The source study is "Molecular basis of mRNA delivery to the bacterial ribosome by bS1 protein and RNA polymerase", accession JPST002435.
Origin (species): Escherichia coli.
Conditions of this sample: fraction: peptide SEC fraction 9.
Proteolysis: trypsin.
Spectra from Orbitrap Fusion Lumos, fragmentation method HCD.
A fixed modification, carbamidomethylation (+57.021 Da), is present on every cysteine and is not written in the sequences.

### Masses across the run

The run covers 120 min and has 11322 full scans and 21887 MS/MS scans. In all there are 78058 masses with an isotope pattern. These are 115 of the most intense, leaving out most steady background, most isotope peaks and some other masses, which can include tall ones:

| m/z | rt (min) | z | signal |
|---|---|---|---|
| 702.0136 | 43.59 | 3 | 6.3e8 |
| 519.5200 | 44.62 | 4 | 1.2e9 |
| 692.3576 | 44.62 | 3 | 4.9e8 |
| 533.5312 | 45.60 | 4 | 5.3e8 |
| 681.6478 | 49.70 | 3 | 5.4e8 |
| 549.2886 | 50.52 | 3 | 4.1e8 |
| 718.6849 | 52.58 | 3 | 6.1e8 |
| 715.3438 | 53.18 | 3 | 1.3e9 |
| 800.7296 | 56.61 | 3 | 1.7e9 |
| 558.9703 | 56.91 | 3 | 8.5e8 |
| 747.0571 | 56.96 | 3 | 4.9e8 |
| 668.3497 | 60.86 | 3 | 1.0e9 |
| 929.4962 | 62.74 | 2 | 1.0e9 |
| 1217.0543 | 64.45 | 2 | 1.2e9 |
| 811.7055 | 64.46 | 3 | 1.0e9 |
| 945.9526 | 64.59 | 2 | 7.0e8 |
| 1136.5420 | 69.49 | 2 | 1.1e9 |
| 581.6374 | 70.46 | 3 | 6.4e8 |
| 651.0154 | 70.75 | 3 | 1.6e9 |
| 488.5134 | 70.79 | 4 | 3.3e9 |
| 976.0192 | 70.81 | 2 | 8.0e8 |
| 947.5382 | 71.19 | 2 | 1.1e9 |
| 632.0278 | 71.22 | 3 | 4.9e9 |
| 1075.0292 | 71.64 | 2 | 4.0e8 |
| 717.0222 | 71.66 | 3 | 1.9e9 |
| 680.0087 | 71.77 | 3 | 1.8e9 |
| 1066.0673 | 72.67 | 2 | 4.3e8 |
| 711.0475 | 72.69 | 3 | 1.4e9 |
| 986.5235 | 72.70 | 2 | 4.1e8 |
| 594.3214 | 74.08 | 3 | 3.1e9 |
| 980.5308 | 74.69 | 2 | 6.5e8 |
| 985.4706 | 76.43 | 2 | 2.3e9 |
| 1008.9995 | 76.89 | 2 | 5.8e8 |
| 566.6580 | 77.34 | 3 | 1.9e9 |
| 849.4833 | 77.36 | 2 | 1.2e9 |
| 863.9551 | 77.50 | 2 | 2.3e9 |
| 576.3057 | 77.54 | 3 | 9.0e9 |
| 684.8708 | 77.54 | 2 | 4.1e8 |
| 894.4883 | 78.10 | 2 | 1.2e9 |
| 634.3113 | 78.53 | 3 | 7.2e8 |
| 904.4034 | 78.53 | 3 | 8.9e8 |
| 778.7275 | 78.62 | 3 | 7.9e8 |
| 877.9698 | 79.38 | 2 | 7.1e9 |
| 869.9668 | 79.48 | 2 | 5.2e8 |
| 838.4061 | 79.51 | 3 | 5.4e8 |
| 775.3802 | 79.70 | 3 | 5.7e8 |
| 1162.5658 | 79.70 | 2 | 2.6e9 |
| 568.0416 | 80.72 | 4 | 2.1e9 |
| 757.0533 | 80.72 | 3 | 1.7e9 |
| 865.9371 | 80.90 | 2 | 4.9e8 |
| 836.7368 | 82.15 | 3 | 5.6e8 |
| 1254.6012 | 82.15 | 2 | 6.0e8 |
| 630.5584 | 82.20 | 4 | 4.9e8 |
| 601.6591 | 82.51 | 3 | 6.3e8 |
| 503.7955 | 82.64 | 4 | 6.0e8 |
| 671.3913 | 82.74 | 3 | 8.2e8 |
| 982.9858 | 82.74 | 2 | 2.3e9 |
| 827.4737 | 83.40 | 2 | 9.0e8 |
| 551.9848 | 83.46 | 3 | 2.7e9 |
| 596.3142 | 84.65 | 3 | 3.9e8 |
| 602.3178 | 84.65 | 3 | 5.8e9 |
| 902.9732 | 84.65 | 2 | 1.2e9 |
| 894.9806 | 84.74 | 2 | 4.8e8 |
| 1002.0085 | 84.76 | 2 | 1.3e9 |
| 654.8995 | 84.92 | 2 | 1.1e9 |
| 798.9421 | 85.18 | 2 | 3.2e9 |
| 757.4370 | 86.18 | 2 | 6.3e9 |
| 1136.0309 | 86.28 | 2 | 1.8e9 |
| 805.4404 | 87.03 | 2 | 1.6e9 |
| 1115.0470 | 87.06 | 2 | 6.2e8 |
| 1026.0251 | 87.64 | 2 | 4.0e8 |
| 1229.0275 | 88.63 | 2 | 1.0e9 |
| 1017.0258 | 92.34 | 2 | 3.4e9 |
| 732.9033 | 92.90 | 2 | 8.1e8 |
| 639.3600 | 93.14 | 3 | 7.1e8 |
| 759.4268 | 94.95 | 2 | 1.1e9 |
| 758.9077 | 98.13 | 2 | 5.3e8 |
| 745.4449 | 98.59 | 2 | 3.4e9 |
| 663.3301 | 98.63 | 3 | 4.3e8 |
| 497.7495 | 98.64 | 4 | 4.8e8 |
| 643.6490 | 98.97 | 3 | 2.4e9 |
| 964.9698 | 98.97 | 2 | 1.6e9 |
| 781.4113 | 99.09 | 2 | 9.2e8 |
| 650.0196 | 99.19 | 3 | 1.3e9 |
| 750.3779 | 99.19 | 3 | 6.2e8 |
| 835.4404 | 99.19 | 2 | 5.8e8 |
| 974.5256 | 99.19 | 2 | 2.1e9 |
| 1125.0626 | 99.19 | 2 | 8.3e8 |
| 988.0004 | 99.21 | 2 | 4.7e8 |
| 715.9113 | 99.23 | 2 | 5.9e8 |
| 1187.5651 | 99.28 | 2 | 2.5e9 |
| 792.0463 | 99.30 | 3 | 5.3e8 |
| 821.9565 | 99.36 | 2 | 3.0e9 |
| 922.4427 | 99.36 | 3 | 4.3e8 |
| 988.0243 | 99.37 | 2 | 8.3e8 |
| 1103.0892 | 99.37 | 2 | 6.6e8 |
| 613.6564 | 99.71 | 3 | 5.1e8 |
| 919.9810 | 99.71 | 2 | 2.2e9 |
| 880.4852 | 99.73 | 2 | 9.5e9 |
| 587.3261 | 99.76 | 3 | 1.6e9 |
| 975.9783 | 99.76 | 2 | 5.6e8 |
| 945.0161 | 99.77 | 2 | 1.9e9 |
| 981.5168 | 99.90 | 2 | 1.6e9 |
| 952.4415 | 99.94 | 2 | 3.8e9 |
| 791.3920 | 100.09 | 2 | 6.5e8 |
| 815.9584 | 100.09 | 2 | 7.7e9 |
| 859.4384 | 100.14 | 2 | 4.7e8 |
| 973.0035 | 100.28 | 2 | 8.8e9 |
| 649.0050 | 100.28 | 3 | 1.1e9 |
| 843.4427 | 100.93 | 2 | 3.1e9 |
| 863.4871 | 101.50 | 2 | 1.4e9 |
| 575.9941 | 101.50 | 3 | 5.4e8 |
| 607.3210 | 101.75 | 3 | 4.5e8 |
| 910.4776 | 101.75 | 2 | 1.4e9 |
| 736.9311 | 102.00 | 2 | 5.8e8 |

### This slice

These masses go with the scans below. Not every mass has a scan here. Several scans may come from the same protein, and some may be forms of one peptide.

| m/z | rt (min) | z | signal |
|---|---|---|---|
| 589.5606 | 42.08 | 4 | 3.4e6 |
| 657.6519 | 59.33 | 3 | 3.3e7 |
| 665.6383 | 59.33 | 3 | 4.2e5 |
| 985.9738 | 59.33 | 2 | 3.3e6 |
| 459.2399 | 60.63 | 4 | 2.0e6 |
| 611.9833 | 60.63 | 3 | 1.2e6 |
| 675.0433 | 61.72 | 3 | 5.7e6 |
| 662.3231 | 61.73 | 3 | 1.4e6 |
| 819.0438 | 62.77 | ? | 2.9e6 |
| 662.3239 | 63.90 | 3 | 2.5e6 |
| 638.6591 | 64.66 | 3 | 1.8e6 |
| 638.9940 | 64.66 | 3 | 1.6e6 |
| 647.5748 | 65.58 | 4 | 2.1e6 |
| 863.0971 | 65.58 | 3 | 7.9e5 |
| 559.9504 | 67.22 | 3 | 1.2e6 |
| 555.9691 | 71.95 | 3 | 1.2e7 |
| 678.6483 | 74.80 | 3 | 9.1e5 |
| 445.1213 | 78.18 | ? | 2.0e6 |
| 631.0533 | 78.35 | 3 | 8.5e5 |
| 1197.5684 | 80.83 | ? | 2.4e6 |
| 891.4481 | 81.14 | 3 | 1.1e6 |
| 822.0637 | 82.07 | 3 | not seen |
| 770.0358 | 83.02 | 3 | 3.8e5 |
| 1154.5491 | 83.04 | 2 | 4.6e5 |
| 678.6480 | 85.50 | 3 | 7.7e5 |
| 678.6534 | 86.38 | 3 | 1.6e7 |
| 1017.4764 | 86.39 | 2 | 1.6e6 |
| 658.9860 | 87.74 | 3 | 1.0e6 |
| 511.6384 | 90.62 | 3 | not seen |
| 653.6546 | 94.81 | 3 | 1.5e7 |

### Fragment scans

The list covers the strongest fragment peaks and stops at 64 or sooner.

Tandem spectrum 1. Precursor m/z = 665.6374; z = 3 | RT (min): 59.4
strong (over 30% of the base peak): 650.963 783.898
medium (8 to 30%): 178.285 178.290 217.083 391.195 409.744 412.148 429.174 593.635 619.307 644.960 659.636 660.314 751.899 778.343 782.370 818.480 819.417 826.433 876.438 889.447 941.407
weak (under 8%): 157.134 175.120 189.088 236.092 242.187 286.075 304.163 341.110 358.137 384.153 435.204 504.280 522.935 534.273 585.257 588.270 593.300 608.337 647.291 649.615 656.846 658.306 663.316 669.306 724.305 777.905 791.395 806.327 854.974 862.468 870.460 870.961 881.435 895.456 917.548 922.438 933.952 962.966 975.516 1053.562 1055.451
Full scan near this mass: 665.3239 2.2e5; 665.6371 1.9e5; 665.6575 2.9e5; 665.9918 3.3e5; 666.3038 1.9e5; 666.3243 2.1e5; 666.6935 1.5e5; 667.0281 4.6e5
Marked peaks: no ion series assigned
Candidate: none found

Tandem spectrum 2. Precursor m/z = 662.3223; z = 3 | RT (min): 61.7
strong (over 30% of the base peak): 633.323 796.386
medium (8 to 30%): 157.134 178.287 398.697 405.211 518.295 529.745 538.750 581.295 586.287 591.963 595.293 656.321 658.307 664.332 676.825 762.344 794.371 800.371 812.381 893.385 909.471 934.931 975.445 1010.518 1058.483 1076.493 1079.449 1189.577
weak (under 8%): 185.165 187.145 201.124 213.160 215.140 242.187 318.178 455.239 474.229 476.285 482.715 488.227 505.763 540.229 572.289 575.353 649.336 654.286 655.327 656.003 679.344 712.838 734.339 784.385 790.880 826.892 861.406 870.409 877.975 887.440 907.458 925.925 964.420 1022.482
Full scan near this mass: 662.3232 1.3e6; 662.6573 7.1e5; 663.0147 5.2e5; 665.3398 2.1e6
Marked peaks: 796.386 [y6]; 633.323 [y5]; 1076.493 [b10]; 909.471 [y7]; 1010.518 [y8]; 656.321 [prec-H2O^3]; 518.295 [y4]; 975.445 [b9]; 595.293 [b11^2]; 658.307 [b6]; 405.211 [y3]; 586.287 [b11-H2O^2]; 794.371 [b8-H2O]; 538.750 [b10^2]; 1189.577 [b11]; 812.381 [b8]; 529.745 [b10-H2O^2]; 676.825 [b12^2]; 1058.483 [b10-H2O]; 398.697 [y6^2]; 664.332 [y11^2]; 734.339 [b13^2]; 242.187 [b2]; 488.227 [b9^2]; 655.327 [y11-H2O^2]; 784.385 [a8]; 505.763 [y8^2]; 215.140 [TL internal]; 455.239 [y7^2]; 187.145 [TL-CO internal]; 790.880 [b14^2]; 201.124 [LS internal]; 712.838 [y12-H2O^2]; 318.178 [y2]
Candidate: LKDGEDPGYTLYDLSE[Methyl]R
How sure: high, 85%
From: Glutamate decarboxylase beta (gadB, P69911) (or a close relative)

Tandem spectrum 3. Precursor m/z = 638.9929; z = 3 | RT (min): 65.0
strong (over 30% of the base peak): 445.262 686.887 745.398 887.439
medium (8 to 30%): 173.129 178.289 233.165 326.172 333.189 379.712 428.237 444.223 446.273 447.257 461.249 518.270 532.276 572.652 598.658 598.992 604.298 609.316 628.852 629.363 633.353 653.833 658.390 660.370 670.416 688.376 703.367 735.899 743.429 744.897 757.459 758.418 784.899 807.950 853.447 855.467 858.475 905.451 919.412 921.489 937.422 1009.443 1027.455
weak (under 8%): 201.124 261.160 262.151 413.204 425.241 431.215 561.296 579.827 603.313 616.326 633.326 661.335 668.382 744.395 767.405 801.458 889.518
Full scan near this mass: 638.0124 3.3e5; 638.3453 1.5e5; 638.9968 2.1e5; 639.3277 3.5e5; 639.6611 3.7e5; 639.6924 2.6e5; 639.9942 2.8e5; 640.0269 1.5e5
Marked peaks: 658.390 [y5]; 757.459 [y6]
Candidate: MHELSLCQSAVEIIQR picked at isotope +1
How sure: low, 60%
Other candidates: HGLHEYLQTQVVYLQS, very low, 10%
Another sequence also explains some of the peaks.
From: Hydrogenase maturation factor HybF (hybF, Q8XBW1), if the peptide is right

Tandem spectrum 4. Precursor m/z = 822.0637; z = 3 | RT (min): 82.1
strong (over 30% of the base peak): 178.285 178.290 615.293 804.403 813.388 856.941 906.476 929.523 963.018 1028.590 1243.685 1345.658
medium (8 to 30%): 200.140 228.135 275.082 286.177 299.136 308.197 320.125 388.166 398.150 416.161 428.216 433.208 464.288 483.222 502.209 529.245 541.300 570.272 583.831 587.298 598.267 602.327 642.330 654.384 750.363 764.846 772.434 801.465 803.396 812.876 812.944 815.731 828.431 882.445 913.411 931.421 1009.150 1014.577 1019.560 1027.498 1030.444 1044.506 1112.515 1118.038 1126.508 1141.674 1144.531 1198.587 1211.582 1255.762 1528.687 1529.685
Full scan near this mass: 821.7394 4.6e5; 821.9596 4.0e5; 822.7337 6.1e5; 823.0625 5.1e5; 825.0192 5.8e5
Marked peaks: no ion series assigned
Candidate: not identified

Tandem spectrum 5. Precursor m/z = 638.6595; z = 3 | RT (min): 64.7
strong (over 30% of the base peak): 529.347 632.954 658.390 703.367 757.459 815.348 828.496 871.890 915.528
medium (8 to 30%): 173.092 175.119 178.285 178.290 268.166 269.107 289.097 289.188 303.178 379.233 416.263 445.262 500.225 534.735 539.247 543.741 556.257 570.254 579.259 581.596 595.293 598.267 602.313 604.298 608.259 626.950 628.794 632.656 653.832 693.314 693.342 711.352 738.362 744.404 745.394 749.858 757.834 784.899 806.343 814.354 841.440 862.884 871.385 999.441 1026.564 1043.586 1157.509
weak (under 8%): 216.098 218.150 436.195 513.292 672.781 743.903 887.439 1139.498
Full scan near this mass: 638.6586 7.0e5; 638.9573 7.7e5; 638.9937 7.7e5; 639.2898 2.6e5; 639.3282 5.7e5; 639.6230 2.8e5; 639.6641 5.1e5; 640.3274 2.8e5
Marked peaks: 658.390 [y5]; 757.459 [y6]; 915.528 [y8]; 828.496 [y7]; 529.347 [y4]; 543.741 [b9^2]; 570.254 [b10-H2O^2]; 416.263 [y3]; 871.385 [b7]; 711.352 [b6]; 534.735 [b9-H2O^2]; 579.259 [b10^2]; 693.314 [b12^2]; 628.794 [b11^2]; 1157.509 [b10]; 632.656 [prec-H2O^3]; 303.178 [y2]; 500.225 [b8^2]; 175.119 [y1]; 379.233 [y6^2]; 693.342 [b6-H2O]; 749.858 [b13^2]; 1043.586 [y9]; 269.107 [b2]; 289.097 [CQ internal]; 598.267 [b5]; 1026.564 [y9-NH3]; 602.313 [y10^2]; 999.441 [b8]; 216.098 [QS internal]; 1139.498 [b10-H2O]; 513.292 [y9-H2O^2]; 436.195 [b7^2]
Candidate: MHELSLCQSAVEIIQR
How sure: very high, 98%
From: Hydrogenase maturation factor HybF (hybF, Q8XBW1)

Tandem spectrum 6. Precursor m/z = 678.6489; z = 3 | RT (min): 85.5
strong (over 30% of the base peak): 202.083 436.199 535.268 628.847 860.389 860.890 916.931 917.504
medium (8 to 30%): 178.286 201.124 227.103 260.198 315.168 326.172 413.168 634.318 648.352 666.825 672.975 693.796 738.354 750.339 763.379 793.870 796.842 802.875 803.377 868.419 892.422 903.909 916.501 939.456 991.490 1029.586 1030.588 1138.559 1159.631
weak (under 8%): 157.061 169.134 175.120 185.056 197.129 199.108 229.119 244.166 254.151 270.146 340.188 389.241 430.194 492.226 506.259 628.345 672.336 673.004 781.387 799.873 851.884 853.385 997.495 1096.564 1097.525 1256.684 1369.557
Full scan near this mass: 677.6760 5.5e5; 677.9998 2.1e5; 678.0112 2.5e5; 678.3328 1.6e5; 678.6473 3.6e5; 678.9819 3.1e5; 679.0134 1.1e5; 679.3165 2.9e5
Marked peaks: no ion series assigned
Candidate: none found

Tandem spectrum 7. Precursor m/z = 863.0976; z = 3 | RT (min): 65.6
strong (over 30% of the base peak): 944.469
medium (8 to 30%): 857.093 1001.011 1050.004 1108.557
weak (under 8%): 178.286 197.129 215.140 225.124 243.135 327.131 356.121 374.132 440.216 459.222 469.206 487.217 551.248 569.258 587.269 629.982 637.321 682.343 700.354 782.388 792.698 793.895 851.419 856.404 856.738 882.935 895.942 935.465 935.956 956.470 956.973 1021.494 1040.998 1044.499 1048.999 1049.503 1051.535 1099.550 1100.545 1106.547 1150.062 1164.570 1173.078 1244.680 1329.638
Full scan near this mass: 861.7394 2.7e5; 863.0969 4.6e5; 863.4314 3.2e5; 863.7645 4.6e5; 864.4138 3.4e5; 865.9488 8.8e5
Marked peaks: 944.469 [y16^2]; 1001.011 [y17^2]; 1108.557 [y19^2]; 857.093 [prec-H2O^3]; 1051.535 [y18^2]; 569.258 [b5-H2O]; 1173.078 [y20^2]; 682.343 [b6-H2O]; 935.956 [y16-NH3^2]; 215.140 [a2]; 587.269 [b5]; 700.354 [b6]; 895.942 [y15^2]; 243.135 [b2]; 1164.570 [y20-NH3^2]; 793.895 [y13^2]; 782.388 [y20^3]; 1099.550 [y19-H2O^2]; 1329.638 [y11]; 225.124 [b2-H2O]; 935.465 [y16-H2O^2]
Candidate: ELENTIPGFTRPNHGYLESWAR
How sure: high, 90%
From: Uracil-DNA glycosylase (ung, Q8X444)

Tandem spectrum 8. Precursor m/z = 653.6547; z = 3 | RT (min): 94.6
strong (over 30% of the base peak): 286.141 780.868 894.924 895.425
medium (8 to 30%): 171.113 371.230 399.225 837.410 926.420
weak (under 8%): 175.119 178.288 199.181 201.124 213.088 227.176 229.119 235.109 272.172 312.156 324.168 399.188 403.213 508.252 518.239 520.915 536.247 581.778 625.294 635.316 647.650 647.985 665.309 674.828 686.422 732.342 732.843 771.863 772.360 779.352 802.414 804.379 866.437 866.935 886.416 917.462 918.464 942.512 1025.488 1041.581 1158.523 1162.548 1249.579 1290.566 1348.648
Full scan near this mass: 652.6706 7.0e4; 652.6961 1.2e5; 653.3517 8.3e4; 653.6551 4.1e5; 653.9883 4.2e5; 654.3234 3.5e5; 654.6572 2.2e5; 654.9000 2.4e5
Marked peaks: 780.868 [y13^2]; 895.425 [y15^2+i]; 286.141 [b3]; 894.924 [y15^2]; 371.230 [a4]; 926.420 [y7]; 399.225 [b4]; 171.113 [b2]; 837.410 [y14^2]; 201.124 [ID-CO internal]; 403.213 [y3]; 1025.488 [y8]; 1249.579 [y10]; 1162.548 [y9]; 536.247 [PDVSH internal]; 635.316 [PDVSHV internal]; 674.828 [y11^2]; 213.088 [PD internal]; 779.352 [y6]; 647.985 [prec-H2O^3+i]; 625.294 [y10^2]; 272.172 [y2]; 772.360 [y13-NH3^2]; 732.843 [y12^2+i]; 732.342 [y12^2]; 581.778 [y9^2]; 665.309 [y5]; 518.239 [y4]; 229.119 [ID internal]; 312.156 [PDV internal]; 508.252 [VFNF internal]; 647.650 [prec-H2O^3]; 771.863 [y13-H2O^2]; 399.188 [PDVS internal]; 175.119 [y1]; 324.168 [VSH internal]; 886.416 [y15-NH3^2]; 1348.648 [y11]
Candidate: GIDIPDVSHVFNFDMPR
How sure: very high, 99%
From: ATP-dependent RNA helicase SrmB (srmB, P21507)

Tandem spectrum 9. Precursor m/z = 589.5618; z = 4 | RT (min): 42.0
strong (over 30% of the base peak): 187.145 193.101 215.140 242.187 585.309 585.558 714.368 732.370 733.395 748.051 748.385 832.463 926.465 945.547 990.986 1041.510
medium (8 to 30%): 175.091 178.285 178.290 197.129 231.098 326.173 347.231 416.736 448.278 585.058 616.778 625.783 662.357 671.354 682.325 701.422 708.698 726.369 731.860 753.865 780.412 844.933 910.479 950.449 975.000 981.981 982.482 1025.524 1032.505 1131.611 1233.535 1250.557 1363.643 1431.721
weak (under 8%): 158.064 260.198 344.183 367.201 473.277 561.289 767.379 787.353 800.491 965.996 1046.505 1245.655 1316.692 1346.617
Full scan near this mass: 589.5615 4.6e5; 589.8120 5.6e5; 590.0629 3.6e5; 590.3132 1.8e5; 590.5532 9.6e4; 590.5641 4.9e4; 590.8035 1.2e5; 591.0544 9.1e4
Marked peaks: no ion series assigned
Candidate: unknown

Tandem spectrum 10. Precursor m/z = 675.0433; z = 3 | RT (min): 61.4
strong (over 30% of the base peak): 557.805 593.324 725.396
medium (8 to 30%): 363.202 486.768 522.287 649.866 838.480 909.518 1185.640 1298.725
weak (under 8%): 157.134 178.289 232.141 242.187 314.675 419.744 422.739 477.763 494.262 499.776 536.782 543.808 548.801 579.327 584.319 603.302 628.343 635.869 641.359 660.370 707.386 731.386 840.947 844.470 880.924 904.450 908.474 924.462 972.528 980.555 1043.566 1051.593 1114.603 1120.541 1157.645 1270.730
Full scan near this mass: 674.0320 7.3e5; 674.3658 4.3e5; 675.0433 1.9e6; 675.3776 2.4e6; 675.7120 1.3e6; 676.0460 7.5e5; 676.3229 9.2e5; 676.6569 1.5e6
Marked peaks: 725.396 [y7]; 593.324 [b12^2]; 557.805 [b11^2]; 363.202 [y7^2]; 522.287 [b10^2]; 649.866 [b13^2]; 1185.640 [b12]; 1298.725 [b13]; 909.518 [y9]; 838.480 [y8]; 486.768 [b9^2]; 628.343 [y6]; 844.470 [b8]; 232.141 [y2]; 980.555 [y10]; 972.528 [b9]; 731.386 [b7]; 1043.566 [b10]; 1051.593 [y11]; 584.319 [b12-H2O^2]; 1270.730 [a13]; 422.739 [b8^2]; 1114.603 [b11]; 707.386 [y7-H2O]; 419.744 [y8^2]; 1157.645 [a12]; 548.801 [b11-H2O^2]; 314.675 [y6^2]; 477.763 [b9-H2O^2]; 641.359 [b13-NH3^2]; 494.262 [PPALD internal]
Candidate: GFTRPTAIQAAAIPPALDGR
How sure: high, 90%
From: ATP-dependent RNA helicase SrmB (srmB, P21507)

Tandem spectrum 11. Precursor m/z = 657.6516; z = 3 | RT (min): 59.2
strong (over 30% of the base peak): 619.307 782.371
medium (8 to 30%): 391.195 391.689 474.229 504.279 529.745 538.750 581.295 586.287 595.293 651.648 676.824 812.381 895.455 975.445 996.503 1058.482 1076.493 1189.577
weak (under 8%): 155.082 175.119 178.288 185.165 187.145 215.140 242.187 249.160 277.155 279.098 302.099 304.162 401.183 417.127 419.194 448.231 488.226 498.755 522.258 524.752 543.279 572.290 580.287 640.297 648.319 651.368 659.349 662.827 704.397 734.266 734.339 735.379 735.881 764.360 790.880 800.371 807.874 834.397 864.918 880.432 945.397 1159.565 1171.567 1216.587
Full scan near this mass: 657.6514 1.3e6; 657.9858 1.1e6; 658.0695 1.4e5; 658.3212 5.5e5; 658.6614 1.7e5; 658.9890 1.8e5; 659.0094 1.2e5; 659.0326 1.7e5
Against scan 2, this peptide measures about 14.01 Da lighter. Recurring here: that scan's b9^2, b10, b10^2, b11, b11^2, b12^2, b13^2 and b14^2. Moved by the same mass: scan 2's y2 to 304.162, y3 to 391.195, y4 to 504.279, y5 to 619.307, y6 to 782.371.
Marked peaks: 782.371 [y6]; 619.307 [y5]; 895.455 [y7]; 996.503 [y8]; 651.648 [prec-H2O^3]; 1076.493 [b10]; 595.293 [b11^2]; 975.445 [b9]; 504.279 [y4]; 538.750 [b10^2]; 391.195 [y3]; 812.381 [b8]; 1189.577 [b11]; 529.745 [b10-H2O^2]; 586.287 [b11-H2O^2]; 1058.482 [b10-H2O]; 676.824 [b12^2]; 391.689 [y6^2]; 734.339 [b13^2]; 488.226 [b9^2]; 187.145 [TL-CO internal]; 448.231 [y7^2]; 498.755 [y8^2]; 648.319 [y11-H2O^2]; 242.187 [b2]; 215.140 [TL internal]; 790.880 [b14^2]; 175.119 [y1]; 807.874 [y14^2]; 1159.565 [y9]; 543.279 [b5]; 249.160 [LY-CO internal]; 1216.587 [y10]; 417.127 [DGED internal]; 304.162 [y2]; 764.360 [y6-H2O]; 640.297 [b6-H2O]; 279.098 [YD internal]; 419.194 [PGYT internal]; 302.099 [DGE internal]; 580.287 [y9^2]; 834.397 [b15^2]; 277.155 [LY internal]; 1171.567 [b11-H2O]; 155.082 [PG internal]
Candidate: LKDGEDPGYTLYDLSER
How sure: very high, 99%
From: Glutamate decarboxylase beta (gadB, P69911) (or a close relative)

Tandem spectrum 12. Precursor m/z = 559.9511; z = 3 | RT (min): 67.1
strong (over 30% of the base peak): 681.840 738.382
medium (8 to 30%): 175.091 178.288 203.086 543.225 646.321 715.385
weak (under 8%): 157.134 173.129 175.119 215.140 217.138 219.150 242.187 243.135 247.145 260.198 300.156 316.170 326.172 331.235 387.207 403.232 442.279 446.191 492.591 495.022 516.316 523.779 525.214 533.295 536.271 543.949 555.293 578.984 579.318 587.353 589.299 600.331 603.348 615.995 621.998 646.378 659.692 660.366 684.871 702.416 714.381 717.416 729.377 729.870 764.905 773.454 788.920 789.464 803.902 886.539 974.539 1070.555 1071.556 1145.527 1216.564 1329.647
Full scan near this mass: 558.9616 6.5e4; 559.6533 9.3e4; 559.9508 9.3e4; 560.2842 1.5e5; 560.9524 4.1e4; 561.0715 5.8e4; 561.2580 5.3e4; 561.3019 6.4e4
Marked peaks: 738.382 [y13^2]; 681.840 [y12^2]; 175.091 [a2]; 203.086 [b2]; 646.321 [y11^2]; 492.591 [y13^3]; 803.902 [y14^2]; 536.271 [y14^3]; 316.170 [b3]; 589.299 [y10^2]; 242.187 [y2-H2O]; 331.235 [y3]; 646.378 [y6]; 533.295 [y5]; 387.207 [b4]; 260.198 [y2]; 300.156 [DAL internal]; 523.779 [y9^2]; 243.135 [EL internal]; 215.140 [EL-CO internal]; 729.870 [y13-NH3^2]; 729.377 [y13-H2O^2]
Candidate: AMLANMRDELSDALK
How sure: very high, 99%
From: Nus factor SuhB (suhB, P0ADG6)

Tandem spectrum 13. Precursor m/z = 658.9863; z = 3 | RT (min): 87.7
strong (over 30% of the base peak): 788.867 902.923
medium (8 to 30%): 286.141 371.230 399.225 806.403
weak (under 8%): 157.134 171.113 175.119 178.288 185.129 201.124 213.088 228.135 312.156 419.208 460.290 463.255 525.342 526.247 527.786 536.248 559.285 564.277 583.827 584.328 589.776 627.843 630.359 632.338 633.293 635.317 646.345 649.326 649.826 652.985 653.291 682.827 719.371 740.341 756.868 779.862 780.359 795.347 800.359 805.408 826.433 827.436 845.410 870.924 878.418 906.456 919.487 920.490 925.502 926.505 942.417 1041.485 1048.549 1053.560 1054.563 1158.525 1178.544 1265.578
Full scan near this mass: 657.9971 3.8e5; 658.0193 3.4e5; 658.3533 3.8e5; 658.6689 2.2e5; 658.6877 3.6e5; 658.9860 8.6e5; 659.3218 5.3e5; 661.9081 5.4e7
Against scan 8, the neutral mass is about 15.99 Da heavier. The peaks in common include scan 8's b2, b3, b4 and y1. Moved by the same mass: that scan's y3 to 419.208, y6 to 795.347, y7 to 942.417, y8 to 1041.485, y9 to 1178.544.
Marked peaks: 788.867 [y13^2]; 902.923 [y15^2]; 286.141 [b3]; 371.230 [a4]; 399.225 [b4]; 942.417 [y7]; 845.410 [y14^2]; 756.868 [y13-CH4SO^2]; 171.113 [b2]; 635.317 [PDVSHV internal]; 1041.485 [y8]; 682.827 [y11^2]; 795.347 [y6]; 740.341 [y12^2]; 780.359 [y13-NH3^2]; 419.208 [y3]; 589.776 [y9^2]; 536.248 [PDVSH internal]; 652.985 [prec-H2O^3]; 878.418 [y7-CH4SO]; 1178.544 [y9]; 779.862 [y13-H2O^2]; 633.293 [y10^2]; 870.924 [y15-CH4SO^2]; 1265.578 [y10]; 312.156 [PDV internal]; 175.119 [y1]; 213.088 [PD internal]
Candidate: GIDIPDVSHVFNFDM[Oxidation]PR
How sure: very high, 99%
From: ATP-dependent RNA helicase SrmB (srmB, P21507)
Looks chimeric with: AIVQLEDGVQISSGDTLAR, charge 3, m/z 658.02; its peaks: 185.129 [b2]; 460.290 [y4]; 525.342 [b5]; 632.338 [y6]; 719.371 [y7]; 806.403 [y8]; 826.433 [b8]; 919.487 [y9]; 925.502 [b9]; 1053.560 [b10]

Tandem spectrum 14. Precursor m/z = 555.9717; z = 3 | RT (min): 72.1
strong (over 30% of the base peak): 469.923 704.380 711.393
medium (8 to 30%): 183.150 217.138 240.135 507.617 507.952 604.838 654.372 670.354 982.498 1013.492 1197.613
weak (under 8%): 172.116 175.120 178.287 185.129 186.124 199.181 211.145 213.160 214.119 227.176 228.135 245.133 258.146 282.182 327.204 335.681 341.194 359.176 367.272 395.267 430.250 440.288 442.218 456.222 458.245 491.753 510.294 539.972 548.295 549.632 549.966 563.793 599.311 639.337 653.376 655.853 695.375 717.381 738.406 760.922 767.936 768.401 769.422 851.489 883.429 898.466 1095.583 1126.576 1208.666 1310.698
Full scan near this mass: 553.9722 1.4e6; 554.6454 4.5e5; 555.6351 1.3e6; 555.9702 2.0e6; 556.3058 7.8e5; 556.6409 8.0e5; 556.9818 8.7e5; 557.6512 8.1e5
Marked peaks: 711.393 [y12^2]; 217.138 [a2]; 604.838 [y10^2]; 982.498 [y8]; 654.372 [y11^2]; 245.133 [b2]; 548.295 [y9^2]; 767.936 [y13^2]; 1095.583 [y9]; 359.176 [b3]; 883.429 [y7]; 327.204 [INV internal]; 549.966 [prec-H2O^3]; 491.753 [y8^2]; 1208.666 [y10]; 458.245 [b4]; 653.376 [y5]; 430.250 [a4]; 440.288 [INVL internal]; 442.218 [y7^2]; 768.401 [y6]; 175.120 [y1]
Candidate: MINVLLVDDHELVR
How sure: very high, 99%
From: Response regulator UvrY (uvrY, P66798)
Looks chimeric with: GSLPIALDEVITDGHK, charge 3, m/z 555.64; its peaks: 258.146 [b3]; 341.194 [y3]; 456.222 [y4]; 670.354 [y6]; 769.422 [y7]; 898.466 [y8]; 1013.492 [y9]; 1126.576 [y10]; 1197.613 [y11]; 1310.698 [y12]

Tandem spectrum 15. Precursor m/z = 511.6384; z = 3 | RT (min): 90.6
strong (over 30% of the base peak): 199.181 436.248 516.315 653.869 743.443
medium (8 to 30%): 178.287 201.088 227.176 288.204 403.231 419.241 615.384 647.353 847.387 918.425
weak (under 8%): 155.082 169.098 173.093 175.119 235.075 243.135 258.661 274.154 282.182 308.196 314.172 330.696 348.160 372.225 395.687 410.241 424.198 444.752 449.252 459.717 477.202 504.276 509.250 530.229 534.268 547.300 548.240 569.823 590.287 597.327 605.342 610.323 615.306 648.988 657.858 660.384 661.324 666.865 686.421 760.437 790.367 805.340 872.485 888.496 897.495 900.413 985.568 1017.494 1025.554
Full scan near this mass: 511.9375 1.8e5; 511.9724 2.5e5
Marked peaks: 436.248 [y11^3]; 653.869 [y11^2]; 199.181 [a2]; 227.176 [b2]; 419.241 [y3]; 647.353 [y5]; 605.342 [y10^2]; 897.495 [y7]; 569.823 [y9^2]; 547.300 [PALQH internal]; 534.268 [y4]; 760.437 [y6]; 1025.554 [y8]; 175.119 [y1]; 282.182 [LPA internal]; 410.241 [PALQ internal]; 660.384 [PALQHL internal]; 449.252 [y7^2]; 504.276 [y8-H2O^2]
Candidate: LLPALQHLLDFPR
How sure: very high, 99%
From: ATP-dependent RNA helicase SrmB (srmB, P21507)

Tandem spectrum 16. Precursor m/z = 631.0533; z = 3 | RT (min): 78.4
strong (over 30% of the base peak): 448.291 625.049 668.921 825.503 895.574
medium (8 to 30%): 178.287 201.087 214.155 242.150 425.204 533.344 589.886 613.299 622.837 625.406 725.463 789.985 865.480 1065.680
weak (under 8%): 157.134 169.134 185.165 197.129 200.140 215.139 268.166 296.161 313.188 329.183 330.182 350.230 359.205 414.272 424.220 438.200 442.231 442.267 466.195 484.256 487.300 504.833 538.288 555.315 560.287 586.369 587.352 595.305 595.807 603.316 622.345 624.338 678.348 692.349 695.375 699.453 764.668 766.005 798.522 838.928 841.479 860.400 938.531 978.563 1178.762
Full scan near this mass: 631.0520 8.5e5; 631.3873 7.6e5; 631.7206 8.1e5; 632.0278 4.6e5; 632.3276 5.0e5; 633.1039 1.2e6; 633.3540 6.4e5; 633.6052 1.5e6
Marked peaks: 625.049 [prec-H2O^3]; 668.921 [y13^2]; 895.574 [y8]; 448.291 [y8^2]; 825.503 [y16^2]; 533.344 [y10^2]; 725.463 [y14^2]; 589.886 [y11^2]; 425.204 [b4-NH3]; 242.150 [b2]; 214.155 [a2]; 201.087 [AE internal]; 1065.680 [y10]; 789.985 [y15^2]; 625.406 [y12^2]; 865.480 [b9-H2O]; 538.288 [b5-NH3]; 699.453 [y6]; 586.369 [y5]; 296.161 [b3-NH3]; 197.129 [PV internal]; 313.188 [b3]; 978.563 [b10-H2O]; 359.205 [y3]; 487.300 [y4]; 504.833 [y9^2]; 268.166 [GLP internal]; 169.134 [PV-CO internal]; 555.315 [b5]; 695.375 [b7-H2O]; 442.231 [b4]; 798.522 [y7]; 1178.762 [y11]; 350.230 [y6^2]; 424.220 [b4-H2O]; 624.338 [b6-H2O]; 329.183 [SALG internal]
Candidate: QLAEISALGLPVIVKPSR
How sure: very high, 99%
From: D-alanine--D-alanine ligase B (ddlB, Q8X9Y6)

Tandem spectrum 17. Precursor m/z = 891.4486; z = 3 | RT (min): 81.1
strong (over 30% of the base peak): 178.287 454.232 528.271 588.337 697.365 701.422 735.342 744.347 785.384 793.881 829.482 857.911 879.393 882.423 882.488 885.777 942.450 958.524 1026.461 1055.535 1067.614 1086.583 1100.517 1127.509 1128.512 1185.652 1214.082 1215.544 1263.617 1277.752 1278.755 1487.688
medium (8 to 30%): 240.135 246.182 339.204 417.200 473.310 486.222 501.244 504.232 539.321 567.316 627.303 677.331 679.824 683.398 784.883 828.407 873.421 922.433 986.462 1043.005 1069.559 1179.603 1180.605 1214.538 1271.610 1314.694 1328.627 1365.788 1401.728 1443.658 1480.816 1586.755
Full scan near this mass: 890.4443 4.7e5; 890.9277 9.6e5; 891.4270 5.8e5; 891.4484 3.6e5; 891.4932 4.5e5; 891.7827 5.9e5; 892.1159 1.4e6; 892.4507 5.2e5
Marked peaks: 1086.583 [y9]; 1185.652 [y10]; 958.524 [y8]; 588.337 [y5]; 1055.535 [b9]; 1263.617 [b22^2]; 942.450 [b8]; 829.482 [y7]; 793.881 [b14^2]; 697.365 [b6]; 1487.688 [b13]; 735.342 [b13-H2O^2]; 701.422 [y6]; 744.347 [b13^2]; 885.777 [prec-NH3^3]; 785.384 [b14-H2O^2+i]; 1214.082 [b21^2]; 857.911 [b15^2]; 528.271 [b9^2]; 1100.517 [b19^2]; 922.433 [b16^2]; 828.407 [b7]; 1271.610 [b11]; 246.182 [y2]; 473.310 [y4]; 486.222 [EVQE internal]; 1586.755 [b14]; 627.303 [b11-H2O^2]; 1069.559 [y9-NH3]; 417.200 [LSES internal]; 784.883 [b14-H2O^2]; 679.824 [b12^2]; 501.244 [b4]; 1401.728 [y12]; 986.462 [b17^2]; 1314.694 [y11]; 1043.005 [b18^2]
Candidate: TNREPVMNLSESEVQEQLDNLVK
How sure: very high, 99%
From: UPF0502 protein YceH (yceH, P29217)

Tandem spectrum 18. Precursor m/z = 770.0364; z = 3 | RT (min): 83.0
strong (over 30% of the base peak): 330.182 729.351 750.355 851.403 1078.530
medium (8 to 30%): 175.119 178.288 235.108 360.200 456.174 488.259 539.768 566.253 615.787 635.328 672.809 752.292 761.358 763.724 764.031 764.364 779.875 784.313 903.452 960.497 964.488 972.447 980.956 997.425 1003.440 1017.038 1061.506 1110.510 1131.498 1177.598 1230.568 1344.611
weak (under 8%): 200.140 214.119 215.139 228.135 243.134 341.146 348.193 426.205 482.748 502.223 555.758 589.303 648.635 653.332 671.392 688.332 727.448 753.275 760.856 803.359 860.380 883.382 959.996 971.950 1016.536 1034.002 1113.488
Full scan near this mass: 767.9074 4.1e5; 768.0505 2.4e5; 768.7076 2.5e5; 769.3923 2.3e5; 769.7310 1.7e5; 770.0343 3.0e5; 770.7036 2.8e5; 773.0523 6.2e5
Marked peaks: 851.403 [y7]; 1078.530 [y9]; 750.355 [y6]; 330.182 [b3-H2O]; 964.488 [y8]; 1131.498 [b10]; 764.364 [prec-NH3^3]; 635.328 [y5]; 980.956 [y17^2]; 360.200 [y3]; 972.447 [y17-NH3^2]; 764.031 [prec-H2O^3]; 1177.598 [y10]; 1230.568 [b11]; 488.259 [y4]; 1061.506 [y9-NH3]; 1003.440 [b9]; 175.119 [y1]; 1344.611 [b12]; 456.174 [PDQD internal]; 539.768 [y9^2]; 235.108 [b2]; 860.380 [b8]; 228.135 [QV internal]; 200.140 [QV-CO internal]; 426.205 [y7^2]; 971.950 [y17-H2O^2]; 589.303 [y10^2]; 803.359 [b7]; 1113.488 [b10-H2O]; 348.193 [b3]; 688.332 [b6]; 214.119 [VN internal]; 482.748 [y8^2]; 653.332 [y11^2]; 341.146 [PDQ internal]; 215.139 [LT internal]
Candidate: FSLPDQDGE[Methyl]QVNLTDFQGQR
How sure: high, 90%
From: Putative peroxiredoxin bcp (bcp, P0AE54)

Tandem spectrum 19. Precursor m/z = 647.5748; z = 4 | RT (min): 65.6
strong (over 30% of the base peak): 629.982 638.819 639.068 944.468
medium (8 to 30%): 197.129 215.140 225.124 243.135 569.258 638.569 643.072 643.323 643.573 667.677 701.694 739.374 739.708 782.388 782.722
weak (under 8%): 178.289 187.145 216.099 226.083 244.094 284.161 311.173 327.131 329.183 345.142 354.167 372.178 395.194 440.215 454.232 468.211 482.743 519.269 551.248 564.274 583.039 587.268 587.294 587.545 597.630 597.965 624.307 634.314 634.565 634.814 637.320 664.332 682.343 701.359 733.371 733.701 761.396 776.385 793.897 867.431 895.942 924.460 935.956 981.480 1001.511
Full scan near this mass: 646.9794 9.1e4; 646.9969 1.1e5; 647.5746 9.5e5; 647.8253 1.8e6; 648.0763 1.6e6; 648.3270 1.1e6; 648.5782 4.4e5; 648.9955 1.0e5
The same neutral mass as scan 7, at another charge and at about the same time. Recurring here: that scan's b2, b5, y13^2, y15^2, y16^2 and y20^3.
Marked peaks: 629.982 [y16^3]; 944.468 [y16^2]; 643.323 [prec-NH3^4]; 667.677 [y17^3]; 215.140 [a2]; 782.722 [y20^3+i]; 643.573 [prec-NH3^4+i]; 739.708 [y19^3+i]; 643.072 [prec-H2O^4]; 782.388 [y20^3]; 569.258 [b5-H2O]; 701.694 [y18^3+i]; 739.374 [y19^3]; 243.135 [b2]; 225.124 [b2-H2O]; 895.942 [y15^2]; 701.359 [y18^3]; 327.131 [ENT-H2O internal]; 761.396 [y6]; 216.099 [NT internal]; 354.167 [b3-H2O]; 935.956 [y16-NH3^2]; 597.965 [y15^3+i]; 345.142 [ENT internal]; 244.094 [EN internal]; 519.269 [y4]; 311.173 [NTI-H2O internal]; 372.178 [b3]; 924.460 [y7]; 793.897 [y13^2]; 587.268 [b5]; 981.480 [y8]; 597.630 [y15^3]; 226.083 [EN-H2O internal]; 867.431 [y14^2]; 682.343 [b6-H2O]; 468.211 [b4-H2O]; 329.183 [NTI internal]
Candidate: ELENTIPGFTRPNHGYLESWAR
How sure: very high, 99%
From: Uracil-DNA glycosylase (ung, Q8X444)

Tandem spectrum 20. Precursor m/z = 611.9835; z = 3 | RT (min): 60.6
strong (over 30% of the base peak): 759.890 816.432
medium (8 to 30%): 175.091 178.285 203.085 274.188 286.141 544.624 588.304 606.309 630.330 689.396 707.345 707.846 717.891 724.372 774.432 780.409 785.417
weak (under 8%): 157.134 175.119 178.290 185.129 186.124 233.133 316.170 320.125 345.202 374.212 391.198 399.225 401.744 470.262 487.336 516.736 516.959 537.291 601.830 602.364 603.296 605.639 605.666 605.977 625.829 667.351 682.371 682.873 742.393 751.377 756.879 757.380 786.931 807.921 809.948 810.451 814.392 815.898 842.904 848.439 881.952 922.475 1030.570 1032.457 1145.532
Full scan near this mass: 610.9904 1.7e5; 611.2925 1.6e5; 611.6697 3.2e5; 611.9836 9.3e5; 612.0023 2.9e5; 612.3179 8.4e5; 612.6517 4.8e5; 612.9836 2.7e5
Compared with scan 12, this peptide measures about 156.10 Da heavier. Recurring here: that scan's b2 and b3. Shifted by that mass, divided by the ion's charge: scan 12's y3 to 487.336 (y4 here), y5 to 689.396 (y6 here), y9^2 to 601.830 (y10^2 here), y10^2 to 667.351 (y11^2 here), y11^2 to 724.372 (y12^2 here).
Marked peaks: 816.432 [y14^2]; 759.890 [y13^2]; 175.091 [a2]; 544.624 [y14^3]; 724.372 [y12^2]; 203.085 [b2]; 588.304 [y15^3]; 606.309 [prec-NH3^3]; 689.396 [y6]; 157.134 [LA-CO internal]; 881.952 [y15^2]; 185.129 [LA internal]; 605.977 [prec-H2O^3]; 316.170 [b3]; 807.921 [y14-NH3^2]; 667.351 [y11^2]; 175.119 [y1]; 487.336 [y4]; 751.377 [y13-NH3^2]; 1032.457 [b9]; 345.202 [y6^2]; 602.364 [y5]; 601.830 [y10^2]; 516.736 [b9^2]; 401.744 [y7^2]
Candidate: AMLANMRDELSDALKR
How sure: very high, 99%
From: Nus factor SuhB (suhB, P0ADG6)

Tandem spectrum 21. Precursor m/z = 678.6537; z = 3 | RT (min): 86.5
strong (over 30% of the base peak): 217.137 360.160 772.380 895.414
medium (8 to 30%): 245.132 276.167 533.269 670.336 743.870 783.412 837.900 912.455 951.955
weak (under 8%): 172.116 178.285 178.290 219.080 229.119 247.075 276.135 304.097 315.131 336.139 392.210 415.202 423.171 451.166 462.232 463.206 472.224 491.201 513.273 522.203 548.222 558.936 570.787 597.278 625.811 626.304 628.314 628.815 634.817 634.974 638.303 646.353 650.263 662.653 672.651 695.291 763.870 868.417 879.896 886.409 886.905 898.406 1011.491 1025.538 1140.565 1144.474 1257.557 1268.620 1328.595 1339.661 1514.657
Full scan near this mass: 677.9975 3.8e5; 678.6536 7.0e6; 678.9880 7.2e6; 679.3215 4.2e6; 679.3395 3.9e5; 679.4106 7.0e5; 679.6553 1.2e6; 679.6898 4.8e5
Marked peaks: 895.414 [y16^2]; 772.380 [y14^2]; 217.137 [a2]; 360.160 [b3]; 837.900 [y15^2]; 670.336 [y12^2]; 245.132 [b2]; 951.955 [y17^2]; 743.870 [y13^2]; 533.269 [y5]; 912.455 [y8]; 276.167 [y2]; 783.412 [y7]; 634.817 [y11^2]; 1140.565 [y10]; 646.353 [y6]; 1025.538 [y9]; 462.232 [y4]; 1339.661 [y12]; 672.651 [prec-H2O^3]; 1268.620 [y11]; 304.097 [DMG internal]; 886.905 [y16-NH3^2]; 491.201 [b4]; 548.222 [b5]; 886.409 [y16-H2O^2]; 570.787 [y10^2]; 513.273 [y9^2]; 695.291 [b6]; 626.304 [y11-NH3^2]; 634.974 [y17^3]; 451.166 [DMGF internal]; 463.206 [a4]; 392.210 [y7^2]; 219.080 [DM-CO internal]; 597.278 [y16^3]; 763.870 [y14-NH3^2]; 625.811 [y11-H2O^2]; 247.075 [DM internal]; 229.119 [LD internal]; 315.131 [AQD internal]; 558.936 [y15^3]; 276.135 [GFA internal]; 336.139 [MGF internal]; 879.896 [b16^2]
Candidate: MLDMGFAQDIEHIAGETR
How sure: very high, 99%
From: ATP-dependent RNA helicase SrmB (srmB, P21507)

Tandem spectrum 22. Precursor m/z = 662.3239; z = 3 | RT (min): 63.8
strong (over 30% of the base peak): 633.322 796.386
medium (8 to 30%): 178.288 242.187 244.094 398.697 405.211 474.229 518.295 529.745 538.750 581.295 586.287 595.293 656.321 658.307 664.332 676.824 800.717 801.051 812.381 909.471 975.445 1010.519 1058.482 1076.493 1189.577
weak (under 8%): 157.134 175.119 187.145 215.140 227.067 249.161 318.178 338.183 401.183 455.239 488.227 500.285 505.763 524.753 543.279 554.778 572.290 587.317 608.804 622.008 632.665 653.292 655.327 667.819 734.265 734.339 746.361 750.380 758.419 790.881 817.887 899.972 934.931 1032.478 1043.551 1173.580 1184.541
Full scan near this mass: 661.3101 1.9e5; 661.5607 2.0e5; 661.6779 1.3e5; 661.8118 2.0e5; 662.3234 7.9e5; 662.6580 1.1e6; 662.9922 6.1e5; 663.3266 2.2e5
The same precursor as scan 2, but 2 min later. Recurring here: scan 2's y5, y6, y6^2, y7, y7^2, y8, y8^2 and y11^2.
Marked peaks: 796.386 [y6]; 633.322 [y5]; 909.471 [y7]; 1010.519 [y8]; 1076.493 [b10]; 656.321 [prec-H2O^3]; 518.295 [y4]; 975.445 [b9]; 538.750 [b10^2]; 595.293 [b11^2]; 405.211 [y3]; 812.381 [b8]; 658.307 [b6]; 1189.577 [b11]; 586.287 [b11-H2O^2]; 529.745 [b10-H2O^2]; 676.824 [b12^2]; 398.697 [y6^2]; 242.187 [b2]; 1058.482 [b10-H2O]; 664.332 [y11^2]; 734.339 [b13^2]; 488.227 [b9^2]; 455.239 [y7^2]; 175.119 [y1]; 187.145 [TL-CO internal]; 655.327 [y11-H2O^2]; 505.763 [y8^2]; 215.140 [TL internal]; 318.178 [y2]; 790.881 [b14^2]; 500.285 [y4-H2O]; 667.819 [b12-H2O^2]; 1173.580 [y9]; 543.279 [b5]
Candidate: LKDGEDPGYTLYDLSE[Methyl]R
How sure: high, 90%
From: Glutamate decarboxylase beta (gadB, P69911) (or a close relative)

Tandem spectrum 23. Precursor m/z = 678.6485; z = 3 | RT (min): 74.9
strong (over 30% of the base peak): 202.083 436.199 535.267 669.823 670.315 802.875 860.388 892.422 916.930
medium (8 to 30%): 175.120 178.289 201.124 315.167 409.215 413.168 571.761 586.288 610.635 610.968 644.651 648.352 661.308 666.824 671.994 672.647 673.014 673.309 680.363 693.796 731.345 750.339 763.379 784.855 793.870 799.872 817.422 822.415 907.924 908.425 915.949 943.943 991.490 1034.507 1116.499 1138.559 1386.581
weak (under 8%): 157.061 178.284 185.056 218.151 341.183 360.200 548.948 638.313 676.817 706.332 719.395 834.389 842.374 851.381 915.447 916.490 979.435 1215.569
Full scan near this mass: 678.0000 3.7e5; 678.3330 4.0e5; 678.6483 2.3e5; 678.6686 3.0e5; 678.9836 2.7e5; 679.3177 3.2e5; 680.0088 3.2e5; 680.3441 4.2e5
Marked peaks: no ion series assigned
Candidate: no peptide assigned

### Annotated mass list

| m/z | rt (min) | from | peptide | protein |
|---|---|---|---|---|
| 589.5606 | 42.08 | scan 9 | no label | - |
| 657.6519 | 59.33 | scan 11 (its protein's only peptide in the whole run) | LKDGEDPGYTLYDLSER | gadB (or a close relative) (rests on one peptide) |
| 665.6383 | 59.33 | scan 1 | no label | - |
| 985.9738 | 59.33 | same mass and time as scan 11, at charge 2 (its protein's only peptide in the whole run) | LKDGEDPGYTLYDLSER | gadB (or a close relative) (rests on one peptide) |
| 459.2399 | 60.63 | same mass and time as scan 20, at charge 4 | AMLANMRDELSDALKR | suhB |
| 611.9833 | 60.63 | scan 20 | AMLANMRDELSDALKR | suhB |
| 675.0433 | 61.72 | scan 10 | GFTRPTAIQAAAIPPALDGR | srmB |
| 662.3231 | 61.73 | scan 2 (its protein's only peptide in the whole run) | LKDGEDPGYTLYDLSE[Methyl]R | gadB (or a close relative) (rests on one peptide) |
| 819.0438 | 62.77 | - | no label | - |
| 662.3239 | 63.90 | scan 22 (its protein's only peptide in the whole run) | LKDGEDPGYTLYDLSE[Methyl]R | gadB (or a close relative) (rests on one peptide) |
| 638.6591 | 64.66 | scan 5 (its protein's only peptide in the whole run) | MHELSLCQSAVEIIQR | hybF (rests on one peptide) |
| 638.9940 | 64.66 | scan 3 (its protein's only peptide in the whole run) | MHELSLCQSAVEIIQR picked at isotope +1 (uncertain) | hybF, if the peptide is right (rests on one peptide) |
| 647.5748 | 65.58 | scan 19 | ELENTIPGFTRPNHGYLESWAR | ung |
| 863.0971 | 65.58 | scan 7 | ELENTIPGFTRPNHGYLESWAR | ung |
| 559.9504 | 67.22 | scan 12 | AMLANMRDELSDALK | suhB |
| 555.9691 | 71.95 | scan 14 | MINVLLVDDHELVR | uvrY |
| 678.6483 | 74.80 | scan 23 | no label | - |
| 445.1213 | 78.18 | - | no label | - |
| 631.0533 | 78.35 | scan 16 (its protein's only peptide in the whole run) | QLAEISALGLPVIVKPSR | ddlB (rests on one peptide) |
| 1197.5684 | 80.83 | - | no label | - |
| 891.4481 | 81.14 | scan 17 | TNREPVMNLSESEVQEQLDNLVK | yceH |
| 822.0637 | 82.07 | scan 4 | no label | - |
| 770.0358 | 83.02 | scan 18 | FSLPDQDGE[Methyl]QVNLTDFQGQR | bcp |
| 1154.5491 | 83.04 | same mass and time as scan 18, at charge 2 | FSLPDQDGE[Methyl]QVNLTDFQGQR | bcp |
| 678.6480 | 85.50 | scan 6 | no label | - |
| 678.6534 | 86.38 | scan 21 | MLDMGFAQDIEHIAGETR | srmB |
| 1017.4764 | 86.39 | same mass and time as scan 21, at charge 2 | MLDMGFAQDIEHIAGETR | srmB |
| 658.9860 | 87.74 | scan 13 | GIDIPDVSHVFNFDM[Oxidation]PR | srmB |
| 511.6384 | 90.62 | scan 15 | LLPALQHLLDFPR | srmB |
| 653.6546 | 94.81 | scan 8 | GIDIPDVSHVFNFDMPR | srmB |

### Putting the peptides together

- Scans 8, 10, 13, 15 and 21: 4 peptides of ATP-dependent RNA helicase SrmB (srmB, P21507). These scans cover residues 23-42, 59-71, 162-179 and 311-327 of its 444 residues.
- Scans 12 and 20: 2 peptides of Nus factor SuhB (suhB, P0ADG6). These scans cover residues 252-267 of its 267 residues.